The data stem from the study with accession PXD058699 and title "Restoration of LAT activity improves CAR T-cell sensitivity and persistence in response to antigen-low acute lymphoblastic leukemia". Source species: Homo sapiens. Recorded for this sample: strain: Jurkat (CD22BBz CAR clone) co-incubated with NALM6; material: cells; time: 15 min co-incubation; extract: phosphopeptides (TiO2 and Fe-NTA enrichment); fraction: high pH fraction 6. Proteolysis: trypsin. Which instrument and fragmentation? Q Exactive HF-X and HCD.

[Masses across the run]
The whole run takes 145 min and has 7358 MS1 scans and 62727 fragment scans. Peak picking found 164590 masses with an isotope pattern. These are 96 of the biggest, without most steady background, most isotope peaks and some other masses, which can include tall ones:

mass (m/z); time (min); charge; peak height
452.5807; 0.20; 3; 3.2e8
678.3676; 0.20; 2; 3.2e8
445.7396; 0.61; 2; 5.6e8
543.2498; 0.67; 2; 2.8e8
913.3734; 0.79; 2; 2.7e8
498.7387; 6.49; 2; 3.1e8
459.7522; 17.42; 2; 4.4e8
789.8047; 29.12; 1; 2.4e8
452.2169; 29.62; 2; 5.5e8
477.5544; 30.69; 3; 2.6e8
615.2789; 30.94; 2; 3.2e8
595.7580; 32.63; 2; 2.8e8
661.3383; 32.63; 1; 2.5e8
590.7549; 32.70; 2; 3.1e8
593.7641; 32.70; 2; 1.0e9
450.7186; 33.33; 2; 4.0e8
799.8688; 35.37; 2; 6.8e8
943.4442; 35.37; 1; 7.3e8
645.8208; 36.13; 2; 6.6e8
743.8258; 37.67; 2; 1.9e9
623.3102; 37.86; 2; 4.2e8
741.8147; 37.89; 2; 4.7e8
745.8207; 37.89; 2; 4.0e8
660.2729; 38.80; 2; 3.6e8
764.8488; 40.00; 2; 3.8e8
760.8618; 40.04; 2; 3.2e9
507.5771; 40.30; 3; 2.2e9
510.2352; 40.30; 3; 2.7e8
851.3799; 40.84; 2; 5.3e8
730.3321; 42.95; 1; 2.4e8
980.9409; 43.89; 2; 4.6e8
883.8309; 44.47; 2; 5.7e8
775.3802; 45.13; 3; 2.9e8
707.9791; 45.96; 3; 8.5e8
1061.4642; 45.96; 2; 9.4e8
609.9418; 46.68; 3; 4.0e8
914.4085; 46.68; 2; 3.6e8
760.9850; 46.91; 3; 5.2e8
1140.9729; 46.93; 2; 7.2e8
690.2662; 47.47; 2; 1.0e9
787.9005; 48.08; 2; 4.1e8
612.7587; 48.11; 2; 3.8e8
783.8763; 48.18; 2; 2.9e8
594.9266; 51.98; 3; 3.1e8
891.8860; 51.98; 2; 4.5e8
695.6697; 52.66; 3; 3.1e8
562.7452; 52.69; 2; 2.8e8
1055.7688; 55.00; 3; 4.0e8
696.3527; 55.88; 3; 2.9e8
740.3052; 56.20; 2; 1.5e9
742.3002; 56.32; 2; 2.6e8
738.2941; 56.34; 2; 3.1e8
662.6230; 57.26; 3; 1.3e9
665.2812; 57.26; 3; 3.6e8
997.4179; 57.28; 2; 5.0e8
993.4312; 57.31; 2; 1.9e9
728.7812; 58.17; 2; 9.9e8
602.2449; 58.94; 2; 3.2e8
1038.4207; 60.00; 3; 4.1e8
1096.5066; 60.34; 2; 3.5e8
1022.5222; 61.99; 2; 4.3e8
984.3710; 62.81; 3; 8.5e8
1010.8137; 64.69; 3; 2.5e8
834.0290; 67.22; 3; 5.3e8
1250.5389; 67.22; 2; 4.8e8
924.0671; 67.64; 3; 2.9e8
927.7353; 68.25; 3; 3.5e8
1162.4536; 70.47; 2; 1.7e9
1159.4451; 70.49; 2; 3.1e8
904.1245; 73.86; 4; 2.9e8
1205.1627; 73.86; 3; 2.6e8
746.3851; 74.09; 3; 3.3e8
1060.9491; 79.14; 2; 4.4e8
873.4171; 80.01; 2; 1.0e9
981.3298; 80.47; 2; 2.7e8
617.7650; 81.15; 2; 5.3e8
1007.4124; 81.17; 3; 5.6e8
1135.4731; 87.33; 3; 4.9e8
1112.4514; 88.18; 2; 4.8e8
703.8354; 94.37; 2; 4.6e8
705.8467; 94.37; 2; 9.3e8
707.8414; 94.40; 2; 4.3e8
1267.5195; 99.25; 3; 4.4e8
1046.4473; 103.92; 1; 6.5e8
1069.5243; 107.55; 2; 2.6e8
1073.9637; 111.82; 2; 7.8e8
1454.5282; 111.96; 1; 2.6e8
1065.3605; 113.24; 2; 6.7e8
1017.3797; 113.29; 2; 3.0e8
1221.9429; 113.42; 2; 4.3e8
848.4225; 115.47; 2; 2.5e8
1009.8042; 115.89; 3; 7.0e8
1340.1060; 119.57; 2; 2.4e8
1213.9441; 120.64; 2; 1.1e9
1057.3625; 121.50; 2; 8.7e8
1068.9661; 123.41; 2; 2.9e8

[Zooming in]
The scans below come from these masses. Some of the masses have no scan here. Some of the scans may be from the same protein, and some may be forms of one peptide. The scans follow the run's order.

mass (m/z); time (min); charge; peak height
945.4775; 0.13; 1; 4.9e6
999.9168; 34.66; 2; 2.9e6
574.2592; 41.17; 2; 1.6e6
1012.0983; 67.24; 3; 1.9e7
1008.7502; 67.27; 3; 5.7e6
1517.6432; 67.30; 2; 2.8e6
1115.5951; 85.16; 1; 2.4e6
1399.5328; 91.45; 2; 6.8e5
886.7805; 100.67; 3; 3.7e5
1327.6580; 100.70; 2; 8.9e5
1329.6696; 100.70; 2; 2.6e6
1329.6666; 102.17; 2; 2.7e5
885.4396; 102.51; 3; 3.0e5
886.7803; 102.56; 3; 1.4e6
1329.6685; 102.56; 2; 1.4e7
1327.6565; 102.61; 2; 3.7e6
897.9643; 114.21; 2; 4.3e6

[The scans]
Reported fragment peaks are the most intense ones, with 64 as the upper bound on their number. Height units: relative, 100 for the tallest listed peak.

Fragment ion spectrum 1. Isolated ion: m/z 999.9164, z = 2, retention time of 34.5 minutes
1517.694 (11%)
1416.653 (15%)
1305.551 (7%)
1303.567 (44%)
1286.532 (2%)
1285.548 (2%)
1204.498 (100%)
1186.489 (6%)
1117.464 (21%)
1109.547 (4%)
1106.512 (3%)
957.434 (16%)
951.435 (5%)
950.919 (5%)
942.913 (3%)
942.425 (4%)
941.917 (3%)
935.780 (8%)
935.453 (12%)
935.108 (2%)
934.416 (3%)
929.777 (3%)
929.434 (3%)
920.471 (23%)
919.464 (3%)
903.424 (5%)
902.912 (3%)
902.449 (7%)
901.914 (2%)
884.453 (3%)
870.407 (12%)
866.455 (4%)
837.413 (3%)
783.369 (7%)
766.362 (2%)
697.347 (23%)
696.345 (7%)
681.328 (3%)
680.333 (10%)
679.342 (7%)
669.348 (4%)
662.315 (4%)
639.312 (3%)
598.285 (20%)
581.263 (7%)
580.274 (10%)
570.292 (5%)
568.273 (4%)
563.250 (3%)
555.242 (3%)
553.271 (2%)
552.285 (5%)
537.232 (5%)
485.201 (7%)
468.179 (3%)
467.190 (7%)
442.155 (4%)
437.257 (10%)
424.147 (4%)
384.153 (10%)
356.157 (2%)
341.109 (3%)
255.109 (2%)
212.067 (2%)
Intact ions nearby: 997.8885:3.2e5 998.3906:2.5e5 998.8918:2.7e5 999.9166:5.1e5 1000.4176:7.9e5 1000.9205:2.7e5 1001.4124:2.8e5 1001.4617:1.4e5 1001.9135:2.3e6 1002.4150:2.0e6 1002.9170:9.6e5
What it could be:
* AS[Phospho]NETLVSC[Carbamidomethyl]SSSGSDQQR[Label:13C(6)] (99%)
Protein: Spermatogenesis-associated protein 33 (SPATA33, Q96N06)
Peak labels: 255.109 = b3-H3PO4 | 384.153 = b4-H3PO4 | 437.257 = y3 | 485.201 = b5-H3PO4 | 552.285 = y4 | 598.285 = b6-H3PO4 | 639.312 = y5 | 696.345 = y6 | 697.347 = b7-H3PO4 | 783.369 = y7 | 870.407 = y8 | 950.919 = parent-H3PO4 2+ | 957.434 = y9 | 1117.464 = y10 | 1186.489 = y11-H2O | 1204.498 = y11 | 1285.548 = y12-H2O | 1286.532 = y12-NH3 | 1303.567 = y12 | 1416.653 = y13 | 1517.694 = y14

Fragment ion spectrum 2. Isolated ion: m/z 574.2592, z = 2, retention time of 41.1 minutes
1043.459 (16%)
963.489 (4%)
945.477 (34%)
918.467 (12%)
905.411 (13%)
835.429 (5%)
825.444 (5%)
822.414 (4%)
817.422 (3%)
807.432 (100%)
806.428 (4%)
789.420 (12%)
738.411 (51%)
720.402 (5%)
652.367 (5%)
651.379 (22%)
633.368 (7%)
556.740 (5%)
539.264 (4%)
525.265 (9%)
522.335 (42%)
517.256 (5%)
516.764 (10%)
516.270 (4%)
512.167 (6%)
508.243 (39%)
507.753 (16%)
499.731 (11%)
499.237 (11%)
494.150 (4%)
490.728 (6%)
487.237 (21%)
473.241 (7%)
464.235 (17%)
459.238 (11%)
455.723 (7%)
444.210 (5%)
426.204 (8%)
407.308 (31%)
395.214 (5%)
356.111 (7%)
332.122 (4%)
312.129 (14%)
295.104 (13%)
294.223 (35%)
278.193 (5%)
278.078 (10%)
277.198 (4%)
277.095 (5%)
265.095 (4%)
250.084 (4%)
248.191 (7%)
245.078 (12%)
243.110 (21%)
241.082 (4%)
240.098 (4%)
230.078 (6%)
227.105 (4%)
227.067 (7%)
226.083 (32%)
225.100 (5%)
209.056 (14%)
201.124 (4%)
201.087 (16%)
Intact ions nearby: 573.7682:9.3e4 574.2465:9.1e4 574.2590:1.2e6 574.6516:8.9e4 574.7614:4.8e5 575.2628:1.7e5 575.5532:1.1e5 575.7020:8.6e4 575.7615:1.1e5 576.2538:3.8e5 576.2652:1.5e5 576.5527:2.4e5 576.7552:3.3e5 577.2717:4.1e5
What it could be:
* NQS[Phospho]SEDILR[Label:13C(6)] (99%)
Protein: Apoptosis-stimulating of p53 protein 2 (TP53BP2, Q13625)
Peak labels: 225.100 = b2-H2O | 226.083 = b2-NH3 | 227.067 = ED-H2O internal | 243.110 = b2 | 245.078 = ED internal | 277.198 = y2-NH3 | 294.223 = y2 | 312.129 = b3-H3PO4 | 407.308 = y3 | 522.335 = y4 | 633.368 = y5-H2O | 651.379 = y5 | 720.402 = y6-H2O | 738.411 = y6 | 807.432 = y7-H3PO4 | 905.411 = y7

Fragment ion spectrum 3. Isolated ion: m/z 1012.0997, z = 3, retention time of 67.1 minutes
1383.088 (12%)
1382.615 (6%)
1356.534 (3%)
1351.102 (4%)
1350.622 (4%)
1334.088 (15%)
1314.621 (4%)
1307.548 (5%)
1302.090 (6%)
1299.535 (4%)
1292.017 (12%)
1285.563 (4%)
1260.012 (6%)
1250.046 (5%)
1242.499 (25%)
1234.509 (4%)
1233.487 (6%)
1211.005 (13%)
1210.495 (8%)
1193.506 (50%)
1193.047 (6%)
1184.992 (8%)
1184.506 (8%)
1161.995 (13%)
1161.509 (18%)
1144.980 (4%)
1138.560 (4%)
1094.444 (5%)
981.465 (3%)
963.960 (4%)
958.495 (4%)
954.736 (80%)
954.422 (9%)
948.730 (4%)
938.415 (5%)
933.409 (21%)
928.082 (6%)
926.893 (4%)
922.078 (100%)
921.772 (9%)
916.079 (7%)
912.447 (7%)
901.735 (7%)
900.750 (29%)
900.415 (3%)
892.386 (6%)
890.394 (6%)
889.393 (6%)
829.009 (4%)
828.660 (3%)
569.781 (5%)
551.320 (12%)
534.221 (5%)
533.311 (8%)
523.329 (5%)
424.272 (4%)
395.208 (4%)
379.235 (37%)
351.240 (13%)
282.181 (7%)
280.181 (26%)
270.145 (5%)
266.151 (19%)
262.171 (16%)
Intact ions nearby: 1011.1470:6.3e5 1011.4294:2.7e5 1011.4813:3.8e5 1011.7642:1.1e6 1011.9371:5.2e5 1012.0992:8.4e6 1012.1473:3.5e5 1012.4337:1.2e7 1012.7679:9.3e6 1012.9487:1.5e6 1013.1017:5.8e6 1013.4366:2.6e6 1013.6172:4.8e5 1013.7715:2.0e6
What it could be:
* TAPPALPTGYDS[Phospho]EEEEESR[Label:13C(6)]PM[Oxidation]SYDEK[Label:2H(4)] (90%)
Protein: Bromodomain-containing protein 2 (BRD2, P25440)
Peak labels: 262.171 = y2-H2O | 266.151 = APP internal | 270.145 = b3 | 280.181 = y2 | 282.181 = PAL internal | 379.235 = PPAL internal | 395.208 = y3 | 523.329 = a6 | 533.311 = b6-H2O | 534.221 = PTGYD internal | 551.320 = b6 | 569.781 = y9 2+ | 889.393 = y7 | 890.394 = y7 M+1 | 892.386 = y14 2+ | 926.893 = y15-H3PO4 2+ | 954.736 = y24 3+ | 1094.444 = y18-H3PO4 2+ | 1138.560 = y9 | 1144.980 = y19-H3PO4 2+ | 1193.506 = y20-H3PO4 2+ | 1210.495 = y20-CH4SO 2+ | 1211.005 = y20-CH4SO 2+ M+1 | 1233.487 = y20-H2O 2+ | 1242.499 = y20 2+ | 1250.046 = y21-H3PO4 2+ | 1285.563 = y22-H3PO4 2+ | 1334.088 = y23-H3PO4 2+ | 1382.615 = y24-H3PO4 2+ | 1383.088 = y23 2+

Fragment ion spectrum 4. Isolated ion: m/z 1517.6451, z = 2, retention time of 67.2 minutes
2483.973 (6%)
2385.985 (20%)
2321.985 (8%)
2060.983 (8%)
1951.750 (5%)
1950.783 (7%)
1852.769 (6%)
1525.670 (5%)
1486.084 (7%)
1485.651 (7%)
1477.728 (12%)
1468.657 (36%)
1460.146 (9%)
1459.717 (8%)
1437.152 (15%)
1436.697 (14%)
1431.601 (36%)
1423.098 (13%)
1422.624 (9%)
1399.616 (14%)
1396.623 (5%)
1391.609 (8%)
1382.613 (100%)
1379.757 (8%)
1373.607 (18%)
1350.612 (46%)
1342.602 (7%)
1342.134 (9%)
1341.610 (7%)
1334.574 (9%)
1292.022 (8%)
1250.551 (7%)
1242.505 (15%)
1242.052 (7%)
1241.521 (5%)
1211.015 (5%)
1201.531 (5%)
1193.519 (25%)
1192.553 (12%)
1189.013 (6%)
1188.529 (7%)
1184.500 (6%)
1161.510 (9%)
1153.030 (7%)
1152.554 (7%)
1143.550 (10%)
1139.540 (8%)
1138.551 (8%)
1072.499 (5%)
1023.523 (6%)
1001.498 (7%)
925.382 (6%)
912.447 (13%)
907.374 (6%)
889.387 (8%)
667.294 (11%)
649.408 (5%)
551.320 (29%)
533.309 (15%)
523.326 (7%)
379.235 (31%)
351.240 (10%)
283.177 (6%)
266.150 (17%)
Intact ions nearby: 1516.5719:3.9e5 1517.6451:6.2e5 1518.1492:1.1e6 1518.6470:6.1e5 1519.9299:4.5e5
The same neutral mass as scan 3, at another charge and at about the same time. The peaks in common include scan 3's b6, y7, y9 and y20 2+.
What it could be:
* TAPPALPTGYDS[Phospho]EEEEESR[Label:13C(6)]PM[Oxidation]SYDEK[Label:2H(4)] (85%)
Protein: Bromodomain-containing protein 2 (BRD2, P25440)
Peak labels: 266.150 = APP internal | 379.235 = PPAL internal | 523.326 = a6 | 533.309 = b6-H2O | 551.320 = b6 | 889.387 = y7 | 1138.551 = y9 | 1193.519 = y20-H3PO4 2+ | 1242.505 = y20 2+ | 1250.551 = y10-NH3 | 1334.574 = y22 2+ | 1382.613 = y24-H3PO4 2+ | 1396.623 = y11 | 1423.098 = y24-NH3 2+ | 1431.601 = y24 2+ | 1468.657 = parent-H3PO4 2+ | 1485.651 = parent-CH4SO 2+ | 1525.670 = y12 | 1852.769 = y15-H3PO4 | 1950.783 = y15 | 2385.985 = y20-H3PO4 | 2483.973 = y20

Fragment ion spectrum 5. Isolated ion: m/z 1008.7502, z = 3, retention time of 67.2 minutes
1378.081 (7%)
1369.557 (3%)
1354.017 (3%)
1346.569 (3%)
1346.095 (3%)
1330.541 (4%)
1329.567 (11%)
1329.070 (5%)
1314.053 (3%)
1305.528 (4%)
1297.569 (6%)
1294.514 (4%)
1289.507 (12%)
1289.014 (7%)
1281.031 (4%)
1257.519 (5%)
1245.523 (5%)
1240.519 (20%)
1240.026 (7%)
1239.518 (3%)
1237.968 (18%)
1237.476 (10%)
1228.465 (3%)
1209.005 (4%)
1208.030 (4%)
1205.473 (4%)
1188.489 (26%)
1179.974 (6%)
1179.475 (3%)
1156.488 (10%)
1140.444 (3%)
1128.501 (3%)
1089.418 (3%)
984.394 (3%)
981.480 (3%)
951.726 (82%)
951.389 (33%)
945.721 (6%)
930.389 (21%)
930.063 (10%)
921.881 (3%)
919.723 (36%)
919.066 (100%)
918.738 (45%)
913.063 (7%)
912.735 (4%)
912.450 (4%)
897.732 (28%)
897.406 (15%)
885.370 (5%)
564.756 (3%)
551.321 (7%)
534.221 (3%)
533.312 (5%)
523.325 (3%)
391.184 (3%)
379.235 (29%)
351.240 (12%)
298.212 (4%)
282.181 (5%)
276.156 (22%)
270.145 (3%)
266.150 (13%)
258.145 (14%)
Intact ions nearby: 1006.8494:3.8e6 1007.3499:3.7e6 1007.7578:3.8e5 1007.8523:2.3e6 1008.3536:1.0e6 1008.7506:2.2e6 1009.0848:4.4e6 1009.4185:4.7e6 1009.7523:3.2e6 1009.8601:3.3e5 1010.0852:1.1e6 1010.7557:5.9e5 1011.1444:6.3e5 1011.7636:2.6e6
Against scan 4, this peptide measures about 10.05 Da lighter. The peaks in common include that scan's b6. Moved by the same mass, divided by the ion's charge: that scan's y9 to 1128.501, y20 2+ to 1237.476.
What it could be:
* TAPPALPTGYDS[Phospho]EEEEESRPM[Oxidation]SYDEK (85%)
Protein: Bromodomain-containing protein 2 (BRD2, P25440)
Peak labels: 258.145 = y2-H2O | 270.145 = b3 | 276.156 = y2 | 391.184 = y3 | 523.325 = a6 | 533.312 = b6-H2O | 551.321 = b6 | 564.756 = y9 2+ | 885.370 = y7 | 921.881 = y15-H3PO4 2+ | 951.389 = y24 3+ | 951.726 = y24 3+ M+1 | 1089.418 = y18-H3PO4 2+ | 1128.501 = y9 | 1188.489 = y20-H3PO4 2+ | 1205.473 = y20-CH4SO 2+ | 1228.465 = y20-H2O 2+ | 1237.476 = y20 2+ | 1237.968 = y20 2+ M+1 | 1239.518 = y10-H2O | 1240.519 = y10-NH3 | 1329.070 = y23-H3PO4 2+ | 1329.567 = y23-H3PO4 2+ M+1 | 1369.557 = y11-NH3

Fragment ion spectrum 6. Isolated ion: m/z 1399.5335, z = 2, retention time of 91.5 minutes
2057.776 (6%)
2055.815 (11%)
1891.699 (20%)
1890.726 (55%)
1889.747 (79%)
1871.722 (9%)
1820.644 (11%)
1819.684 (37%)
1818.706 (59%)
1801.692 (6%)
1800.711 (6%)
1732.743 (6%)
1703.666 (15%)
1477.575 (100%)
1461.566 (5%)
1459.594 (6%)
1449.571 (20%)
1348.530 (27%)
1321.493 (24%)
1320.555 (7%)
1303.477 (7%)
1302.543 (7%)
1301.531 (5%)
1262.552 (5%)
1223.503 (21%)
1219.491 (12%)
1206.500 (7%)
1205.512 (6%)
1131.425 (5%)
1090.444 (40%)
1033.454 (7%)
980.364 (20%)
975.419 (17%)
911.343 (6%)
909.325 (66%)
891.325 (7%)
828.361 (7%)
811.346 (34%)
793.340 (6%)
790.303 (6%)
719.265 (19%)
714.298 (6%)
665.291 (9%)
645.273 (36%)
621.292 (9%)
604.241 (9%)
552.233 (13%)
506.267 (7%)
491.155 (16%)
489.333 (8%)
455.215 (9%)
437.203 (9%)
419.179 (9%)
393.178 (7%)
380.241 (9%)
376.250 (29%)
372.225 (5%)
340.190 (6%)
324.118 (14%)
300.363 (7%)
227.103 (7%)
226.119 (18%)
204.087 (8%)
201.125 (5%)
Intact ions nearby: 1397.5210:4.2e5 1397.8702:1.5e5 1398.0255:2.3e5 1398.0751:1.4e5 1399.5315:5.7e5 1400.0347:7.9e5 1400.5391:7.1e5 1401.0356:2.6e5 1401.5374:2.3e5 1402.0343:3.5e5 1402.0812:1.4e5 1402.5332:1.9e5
What it could be:
* DEEER[Label:13C(6)]YFDEEEPEDAPS[Phospho]PELDGD (99%)
Protein: Coiled-coil domain-containing protein 97 (CCDC97, Q96F63)
Peak labels: 227.103 = EP internal | 340.190 = PEL internal | 419.179 = y4 | 455.215 = PELD internal | 491.155 = PS[Phospho]PE internal | 604.241 = PS[Phospho]PEL internal | 645.273 = y6 | 665.291 = b5 | 714.298 = y7-H3PO4 | 719.265 = PS[Phospho]PELD internal | 811.346 = y8-H3PO4 | 828.361 = b6 | 891.325 = y8-H2O | 909.325 = y8 | 975.419 = b7 | 980.364 = y9 | 1090.444 = b8 | 1219.491 = b9 | 1223.503 = y12-H3PO4 | 1303.477 = y12-H2O | 1321.493 = y12 | 1348.530 = b10 | 1449.571 = a11 | 1477.575 = b11 | 1703.666 = b13 | 1800.711 = b14-H2O | 1801.692 = b14-NH3 | 1818.706 = b14 | 1871.722 = b15-H2O | 1889.747 = b15 | 2055.815 = b17-H3PO4

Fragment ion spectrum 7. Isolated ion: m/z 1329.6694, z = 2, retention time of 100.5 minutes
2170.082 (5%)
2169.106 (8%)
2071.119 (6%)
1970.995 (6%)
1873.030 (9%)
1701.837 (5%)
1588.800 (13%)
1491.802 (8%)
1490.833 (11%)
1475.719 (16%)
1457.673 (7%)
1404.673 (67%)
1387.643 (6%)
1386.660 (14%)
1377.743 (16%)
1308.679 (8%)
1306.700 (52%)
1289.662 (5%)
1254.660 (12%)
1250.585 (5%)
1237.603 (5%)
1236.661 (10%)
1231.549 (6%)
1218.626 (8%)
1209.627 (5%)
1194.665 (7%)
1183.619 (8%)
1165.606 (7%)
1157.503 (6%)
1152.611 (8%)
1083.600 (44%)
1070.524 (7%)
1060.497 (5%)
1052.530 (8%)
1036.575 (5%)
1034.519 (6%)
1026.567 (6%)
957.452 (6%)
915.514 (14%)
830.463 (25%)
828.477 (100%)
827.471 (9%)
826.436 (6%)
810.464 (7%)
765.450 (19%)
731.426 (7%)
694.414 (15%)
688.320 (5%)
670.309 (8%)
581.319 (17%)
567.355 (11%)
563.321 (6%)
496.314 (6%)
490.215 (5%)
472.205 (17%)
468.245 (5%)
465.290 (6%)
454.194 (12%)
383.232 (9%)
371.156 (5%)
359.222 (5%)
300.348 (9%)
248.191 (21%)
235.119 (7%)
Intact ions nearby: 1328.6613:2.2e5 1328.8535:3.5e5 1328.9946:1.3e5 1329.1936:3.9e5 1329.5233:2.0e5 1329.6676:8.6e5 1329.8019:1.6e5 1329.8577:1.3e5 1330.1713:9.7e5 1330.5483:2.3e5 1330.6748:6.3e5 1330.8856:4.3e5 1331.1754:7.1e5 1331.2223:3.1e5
What it could be:
* ADTTTPTPTAILAPGS[Phospho]PASPPGSLEPK[Label:2H(4)] (99%)
Protein: Bromodomain-containing protein 2 (BRD2, P25440)
Peak labels: 248.191 = y2 | 359.222 = y3-H2O | 371.156 = b4-H2O | 383.232 = PTAI internal | 468.245 = PTPTA internal | 472.205 = b5-H2O | 490.215 = b5 | 496.314 = PTAIL internal | 567.355 = PTAILA internal | 670.309 = b7-H2O | 688.320 = b7 | 731.426 = y7 | 810.464 = y8-H2O | 828.477 = y8 | 915.514 = y9 | 957.452 = b10 | 1052.530 = b11-H2O | 1070.524 = b11 | 1083.600 = y11 | 1152.611 = y12-H3PO4 | 1165.606 = b12-H2O | 1183.619 = b12 | 1209.627 = y13-H3PO4 | 1236.661 = b13-H2O | 1250.585 = y12 | 1254.660 = b13 | 1306.700 = y14-H3PO4 | 1377.743 = y15-H3PO4 | 1386.660 = y14-H2O | 1387.643 = y14-NH3 | 1404.673 = y14 | 1475.719 = y15 | 1490.833 = y16-H3PO4 | 1588.800 = y16 | 1873.030 = y20-H3PO4 | 1970.995 = y20 | 2071.119 = y22-H3PO4 | 2169.106 = y22

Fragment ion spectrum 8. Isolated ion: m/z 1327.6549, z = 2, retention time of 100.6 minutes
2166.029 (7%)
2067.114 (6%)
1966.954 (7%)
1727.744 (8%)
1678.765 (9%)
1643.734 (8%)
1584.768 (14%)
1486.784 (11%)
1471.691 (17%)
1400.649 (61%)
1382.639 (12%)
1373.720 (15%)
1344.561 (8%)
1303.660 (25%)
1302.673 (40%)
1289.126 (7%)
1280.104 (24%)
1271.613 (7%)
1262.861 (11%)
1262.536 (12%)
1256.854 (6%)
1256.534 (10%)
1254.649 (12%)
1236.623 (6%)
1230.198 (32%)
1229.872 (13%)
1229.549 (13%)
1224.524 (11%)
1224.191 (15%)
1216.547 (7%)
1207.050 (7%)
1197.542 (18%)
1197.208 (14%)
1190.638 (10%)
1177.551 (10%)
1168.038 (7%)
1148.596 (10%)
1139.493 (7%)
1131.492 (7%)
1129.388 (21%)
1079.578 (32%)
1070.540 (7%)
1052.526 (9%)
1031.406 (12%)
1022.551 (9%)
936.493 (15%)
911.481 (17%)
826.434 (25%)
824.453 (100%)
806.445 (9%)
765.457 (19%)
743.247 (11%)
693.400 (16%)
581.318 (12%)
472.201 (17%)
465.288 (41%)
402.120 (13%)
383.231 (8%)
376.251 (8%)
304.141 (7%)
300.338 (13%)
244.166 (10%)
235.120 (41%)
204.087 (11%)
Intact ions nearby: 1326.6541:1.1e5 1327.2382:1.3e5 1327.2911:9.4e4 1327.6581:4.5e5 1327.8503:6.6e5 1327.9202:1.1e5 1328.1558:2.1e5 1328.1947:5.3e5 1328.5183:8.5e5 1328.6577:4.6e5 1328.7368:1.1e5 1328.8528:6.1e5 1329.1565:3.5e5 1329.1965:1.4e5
Against scan 7, this peptide measures about 4.03 Da lighter. Recurring here: scan 7's b11 and b13. Shifted by that mass: scan 7's y2 to 244.166, y8 to 824.453, y9 to 911.481, y11 to 1079.578, y14 to 1400.649.
What it could be:
* ADTTTPTPTAILAPGS[Phospho]PASPPGSLEPK (90%)
Protein: Bromodomain-containing protein 2 (BRD2, P25440)
Peak labels: 244.166 = y2 | 383.231 = PTAI internal | 472.201 = b5-H2O | 806.445 = y8-H2O | 824.453 = y8 | 911.481 = y9 | 1052.526 = b11-H2O | 1070.540 = b11 | 1079.578 = y11 | 1148.596 = y12-H3PO4 | 1229.549 = y12-NH3 | 1254.649 = b13 | 1302.673 = y14-H3PO4 | 1373.720 = y15-H3PO4 | 1382.639 = y14-H2O | 1400.649 = y14 | 1471.691 = y15 | 1486.784 = y16-H3PO4 | 1584.768 = y16 | 2067.114 = y22-H3PO4

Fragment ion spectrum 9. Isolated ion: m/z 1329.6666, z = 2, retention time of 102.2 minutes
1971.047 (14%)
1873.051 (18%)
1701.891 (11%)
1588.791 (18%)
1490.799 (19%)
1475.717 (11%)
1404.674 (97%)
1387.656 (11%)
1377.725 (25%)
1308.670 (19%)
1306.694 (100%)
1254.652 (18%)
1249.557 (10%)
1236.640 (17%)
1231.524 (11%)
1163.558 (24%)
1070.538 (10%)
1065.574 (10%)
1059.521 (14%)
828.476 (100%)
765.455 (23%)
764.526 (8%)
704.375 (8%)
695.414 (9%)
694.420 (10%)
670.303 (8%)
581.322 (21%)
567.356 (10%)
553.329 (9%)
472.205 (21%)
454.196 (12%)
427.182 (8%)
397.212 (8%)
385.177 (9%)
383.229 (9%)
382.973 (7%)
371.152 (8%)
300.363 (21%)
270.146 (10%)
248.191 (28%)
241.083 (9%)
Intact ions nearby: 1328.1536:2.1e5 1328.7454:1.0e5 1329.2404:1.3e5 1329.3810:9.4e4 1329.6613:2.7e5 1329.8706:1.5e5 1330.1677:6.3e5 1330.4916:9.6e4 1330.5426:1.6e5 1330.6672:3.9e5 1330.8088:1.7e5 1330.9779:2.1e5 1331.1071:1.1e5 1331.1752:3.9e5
The same precursor as scan 7, but 2 min later. A modification may sit on another residue here, which would move the fragments between the two sites. Shared peaks include that scan's b11, b13, y2, y8, y14, y15 and y16.
What it could be:
* ADTTTPTPTAILAPGSPAS[Phospho]PPGSLEPK[Label:2H(4)] (90%)
Protein: Bromodomain-containing protein 2 (BRD2, P25440)
Peak labels: 248.191 = y2 | 270.146 = PTA internal | 371.152 = b4-H2O | 383.229 = PTAI internal | 397.212 = TPTP internal | 472.205 = b5-H2O | 670.303 = b7-H2O | 828.476 = y8 | 1065.574 = y11-H3PO4 | 1070.538 = b11 | 1163.558 = y11 | 1236.640 = y25 2+ | 1254.652 = b13 | 1306.694 = y14-H3PO4 | 1377.725 = y15-H3PO4 | 1387.656 = y14-NH3 | 1404.674 = y14 | 1475.717 = y15 | 1490.799 = y16-H3PO4 | 1588.791 = y16 | 1701.891 = y17 | 1873.051 = y20-H3PO4 | 1971.047 = y20

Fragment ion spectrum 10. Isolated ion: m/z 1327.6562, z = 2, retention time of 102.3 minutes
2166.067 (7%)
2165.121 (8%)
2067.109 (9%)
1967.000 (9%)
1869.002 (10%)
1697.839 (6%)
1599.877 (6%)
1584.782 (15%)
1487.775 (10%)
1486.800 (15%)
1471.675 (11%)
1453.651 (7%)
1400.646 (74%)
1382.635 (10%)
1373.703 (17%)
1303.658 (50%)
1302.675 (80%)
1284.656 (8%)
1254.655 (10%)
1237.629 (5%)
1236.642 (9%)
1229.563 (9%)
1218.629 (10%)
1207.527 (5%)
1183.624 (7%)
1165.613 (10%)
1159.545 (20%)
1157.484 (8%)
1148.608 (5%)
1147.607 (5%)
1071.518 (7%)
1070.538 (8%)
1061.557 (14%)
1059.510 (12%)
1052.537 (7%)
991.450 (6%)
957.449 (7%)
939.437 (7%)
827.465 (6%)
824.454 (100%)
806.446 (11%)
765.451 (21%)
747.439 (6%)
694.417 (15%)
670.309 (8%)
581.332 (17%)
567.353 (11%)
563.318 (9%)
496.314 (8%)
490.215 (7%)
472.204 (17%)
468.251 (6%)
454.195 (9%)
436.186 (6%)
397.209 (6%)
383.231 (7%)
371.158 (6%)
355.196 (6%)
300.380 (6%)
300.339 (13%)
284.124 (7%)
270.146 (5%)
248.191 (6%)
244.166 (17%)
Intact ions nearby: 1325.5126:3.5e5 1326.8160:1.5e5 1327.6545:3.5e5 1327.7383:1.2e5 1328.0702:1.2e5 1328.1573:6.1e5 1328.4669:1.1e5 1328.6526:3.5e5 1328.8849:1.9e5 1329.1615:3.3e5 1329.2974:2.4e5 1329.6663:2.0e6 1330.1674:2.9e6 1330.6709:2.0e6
The same precursor as scan 8, but 2 min later. A modification may sit on another residue here, which would move the fragments between the two sites. The peaks in common include scan 8's b11, b13, y2, y8, y14, y15 and y16.
What it could be:
* ADTTTPTPTAILAPGSPAS[Phospho]PPGSLEPK (90%)
Protein: Bromodomain-containing protein 2 (BRD2, P25440)
Peak labels: 244.166 = y2 | 270.146 = PTA internal | 355.196 = y3-H2O | 371.158 = b4-H2O | 383.231 = PTAI internal | 397.209 = TPTP internal | 472.204 = b5-H2O | 490.215 = b5 | 496.314 = PTAIL internal | 567.353 = PTAILA internal | 581.332 = PTPTAI internal | 670.309 = b7-H2O | 806.446 = y8-H2O | 824.454 = y8 | 939.437 = b10-H2O | 957.449 = b10 | 991.450 = y9 | 1052.537 = b11-H2O | 1061.557 = y11-H3PO4 | 1070.538 = b11 | 1148.608 = y12-H3PO4 | 1159.545 = y11 | 1165.613 = b12-H2O | 1183.624 = b12 | 1229.563 = y12-NH3 | 1236.642 = b13-H2O | 1254.655 = b13 | 1302.675 = y14-H3PO4 | 1373.703 = y15-H3PO4 | 1382.635 = y14-H2O | 1400.646 = y14 | 1453.651 = y15-H2O | 1471.675 = y15 | 1486.800 = y16-H3PO4 | 1584.782 = y16 | 1599.877 = y17-H3PO4 | 1697.839 = y17 | 1869.002 = y20-H3PO4 | 1967.000 = y20 | 2067.109 = y22-H3PO4 | 2165.121 = y22

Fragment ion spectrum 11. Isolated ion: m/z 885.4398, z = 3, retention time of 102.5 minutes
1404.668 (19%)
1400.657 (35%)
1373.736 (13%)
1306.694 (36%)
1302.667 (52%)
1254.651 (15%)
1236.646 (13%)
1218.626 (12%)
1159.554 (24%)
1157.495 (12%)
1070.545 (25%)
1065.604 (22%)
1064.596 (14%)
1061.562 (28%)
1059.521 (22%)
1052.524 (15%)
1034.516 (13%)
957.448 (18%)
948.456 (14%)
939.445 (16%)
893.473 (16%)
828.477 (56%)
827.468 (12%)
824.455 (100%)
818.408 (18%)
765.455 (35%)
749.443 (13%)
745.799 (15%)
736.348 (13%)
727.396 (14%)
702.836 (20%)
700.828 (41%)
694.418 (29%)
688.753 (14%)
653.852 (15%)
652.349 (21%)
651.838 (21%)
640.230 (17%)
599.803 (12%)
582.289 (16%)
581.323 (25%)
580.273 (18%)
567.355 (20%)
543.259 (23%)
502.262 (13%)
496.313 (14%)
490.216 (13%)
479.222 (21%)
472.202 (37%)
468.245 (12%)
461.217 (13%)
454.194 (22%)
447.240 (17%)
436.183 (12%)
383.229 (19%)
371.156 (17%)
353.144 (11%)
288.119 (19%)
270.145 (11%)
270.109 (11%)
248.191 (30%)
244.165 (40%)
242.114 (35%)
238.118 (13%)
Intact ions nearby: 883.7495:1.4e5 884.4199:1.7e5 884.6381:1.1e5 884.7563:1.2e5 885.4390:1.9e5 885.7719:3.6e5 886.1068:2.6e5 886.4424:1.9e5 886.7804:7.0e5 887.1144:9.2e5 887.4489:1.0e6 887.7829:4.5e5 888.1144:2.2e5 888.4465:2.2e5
Same neutral mass as scan 10, at another charge and at about the same time. Shared peaks include scan 10's b5, b10, b11, b13, y2, y8, y11 and y14.
What it could be:
* ADTTTPTPTAILAPGSPAS[Phospho]PPGSLEPK (90%)
Protein: Bromodomain-containing protein 2 (BRD2, P25440)
Peak labels: 242.114 = PGS internal | 244.165 = y2 | 270.109 = b3-H2O | 270.145 = PTA internal | 288.119 = b3 | 371.156 = b4-H2O | 383.229 = PTAI internal | 447.240 = y9-H3PO4 2+ | 468.245 = PTPTA internal | 472.202 = b5-H2O | 490.216 = b5 | 496.313 = PTAIL internal | 567.355 = PTAILA internal | 580.273 = y11 2+ | 651.838 = y14-H3PO4 2+ | 700.828 = y14 2+ | 727.396 = y7 | 736.348 = y15 2+ | 824.455 = y8 | 893.473 = y9-H3PO4 | 939.445 = b10-H2O | 957.448 = b10 | 1034.516 = y21 2+ | 1052.524 = b11-H2O | 1061.562 = y11-H3PO4 | 1070.545 = b11 | 1159.554 = y11 | 1236.646 = b13-H2O | 1254.651 = b13 | 1302.667 = y14-H3PO4 | 1400.657 = y14

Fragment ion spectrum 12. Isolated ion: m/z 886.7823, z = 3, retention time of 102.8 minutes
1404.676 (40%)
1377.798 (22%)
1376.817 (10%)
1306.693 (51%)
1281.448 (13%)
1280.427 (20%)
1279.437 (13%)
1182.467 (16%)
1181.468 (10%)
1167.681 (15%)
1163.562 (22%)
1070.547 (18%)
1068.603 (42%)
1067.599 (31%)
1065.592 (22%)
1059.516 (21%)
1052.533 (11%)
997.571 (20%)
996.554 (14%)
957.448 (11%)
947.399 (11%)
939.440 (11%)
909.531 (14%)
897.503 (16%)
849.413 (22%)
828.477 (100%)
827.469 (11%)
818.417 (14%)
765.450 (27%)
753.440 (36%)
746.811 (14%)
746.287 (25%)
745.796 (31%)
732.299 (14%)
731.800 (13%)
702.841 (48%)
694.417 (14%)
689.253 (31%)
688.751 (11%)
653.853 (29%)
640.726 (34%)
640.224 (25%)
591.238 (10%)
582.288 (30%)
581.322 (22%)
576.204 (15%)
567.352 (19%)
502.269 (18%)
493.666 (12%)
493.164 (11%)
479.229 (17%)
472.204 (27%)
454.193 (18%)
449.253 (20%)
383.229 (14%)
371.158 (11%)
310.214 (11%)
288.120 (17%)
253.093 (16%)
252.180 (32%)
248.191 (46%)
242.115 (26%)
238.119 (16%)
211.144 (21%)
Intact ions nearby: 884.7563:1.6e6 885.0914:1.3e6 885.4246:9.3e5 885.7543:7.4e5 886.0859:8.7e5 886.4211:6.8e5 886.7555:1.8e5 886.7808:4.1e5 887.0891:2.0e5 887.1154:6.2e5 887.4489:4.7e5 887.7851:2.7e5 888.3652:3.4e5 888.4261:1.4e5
The same neutral mass as scan 7, at another charge, but 2 min later. A modification may sit on another residue here, which would move the fragments between the two sites. The peaks in common include scan 7's b10, b11, y2, y8 and y14.
What it could be:
* ADTTTPTPTAILAPGSPAS[Phospho]PPGSLEPK[Label:2H(4)] (90%)
Protein: Bromodomain-containing protein 2 (BRD2, P25440)
Peak labels: 242.115 = PGS internal | 248.191 = y2 | 288.120 = b3 | 371.158 = b4-H2O | 383.229 = PTAI internal | 449.253 = y9-H3PO4 2+ | 472.204 = b5-H2O | 567.352 = PTAILA internal | 582.288 = y11 2+ | 653.853 = y14-H3PO4 2+ | 702.841 = y14 2+ | 828.477 = y8 | 897.503 = y9-H3PO4 | 939.440 = b10-H2O | 957.448 = b10 | 1052.533 = b11-H2O | 1065.592 = y11-H3PO4 | 1070.547 = b11 | 1163.562 = y11 | 1306.693 = y14-H3PO4 | 1404.676 = y14

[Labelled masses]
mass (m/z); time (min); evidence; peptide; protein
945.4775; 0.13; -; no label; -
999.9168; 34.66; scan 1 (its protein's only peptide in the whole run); AS[Phospho]NETLVSC[Carbamidomethyl]SSSGSDQQR[Label:13C(6)]; SPATA33 (rests on one peptide)
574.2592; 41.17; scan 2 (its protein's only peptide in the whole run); NQS[Phospho]SEDILR[Label:13C(6)]; TP53BP2 (rests on one peptide)
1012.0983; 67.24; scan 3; TAPPALPTGYDS[Phospho]EEEEESR[Label:13C(6)]PM[Oxidation]SYDEK[Label:2H(4)]; BRD2
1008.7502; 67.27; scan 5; TAPPALPTGYDS[Phospho]EEEEESRPM[Oxidation]SYDEK; BRD2
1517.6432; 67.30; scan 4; TAPPALPTGYDS[Phospho]EEEEESR[Label:13C(6)]PM[Oxidation]SYDEK[Label:2H(4)]; BRD2
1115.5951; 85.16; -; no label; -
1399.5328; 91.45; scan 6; DEEER[Label:13C(6)]YFDEEEPEDAPS[Phospho]PELDGD; CCDC97
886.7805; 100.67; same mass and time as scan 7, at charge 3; ADTTTPTPTAILAPGS[Phospho]PASPPGSLEPK[Label:2H(4)]; BRD2
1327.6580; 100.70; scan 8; ADTTTPTPTAILAPGS[Phospho]PASPPGSLEPK; BRD2
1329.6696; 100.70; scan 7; ADTTTPTPTAILAPGS[Phospho]PASPPGSLEPK[Label:2H(4)]; BRD2
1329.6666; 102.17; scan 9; ADTTTPTPTAILAPGSPAS[Phospho]PPGSLEPK[Label:2H(4)]; BRD2
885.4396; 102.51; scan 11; ADTTTPTPTAILAPGSPAS[Phospho]PPGSLEPK; BRD2
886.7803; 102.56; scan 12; ADTTTPTPTAILAPGSPAS[Phospho]PPGSLEPK[Label:2H(4)]; BRD2
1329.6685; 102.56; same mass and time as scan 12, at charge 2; ADTTTPTPTAILAPGSPAS[Phospho]PPGSLEPK[Label:2H(4)]; BRD2
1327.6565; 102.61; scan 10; ADTTTPTPTAILAPGSPAS[Phospho]PPGSLEPK; BRD2
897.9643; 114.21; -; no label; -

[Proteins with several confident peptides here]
- Scans 3, 4, 5, 7, 8, 9, 10, 11 and 12: 2 peptides of Bromodomain-containing protein 2 (BRD2, P25440). These scans cover residues 283-309 and 622-647 of its 801 residues.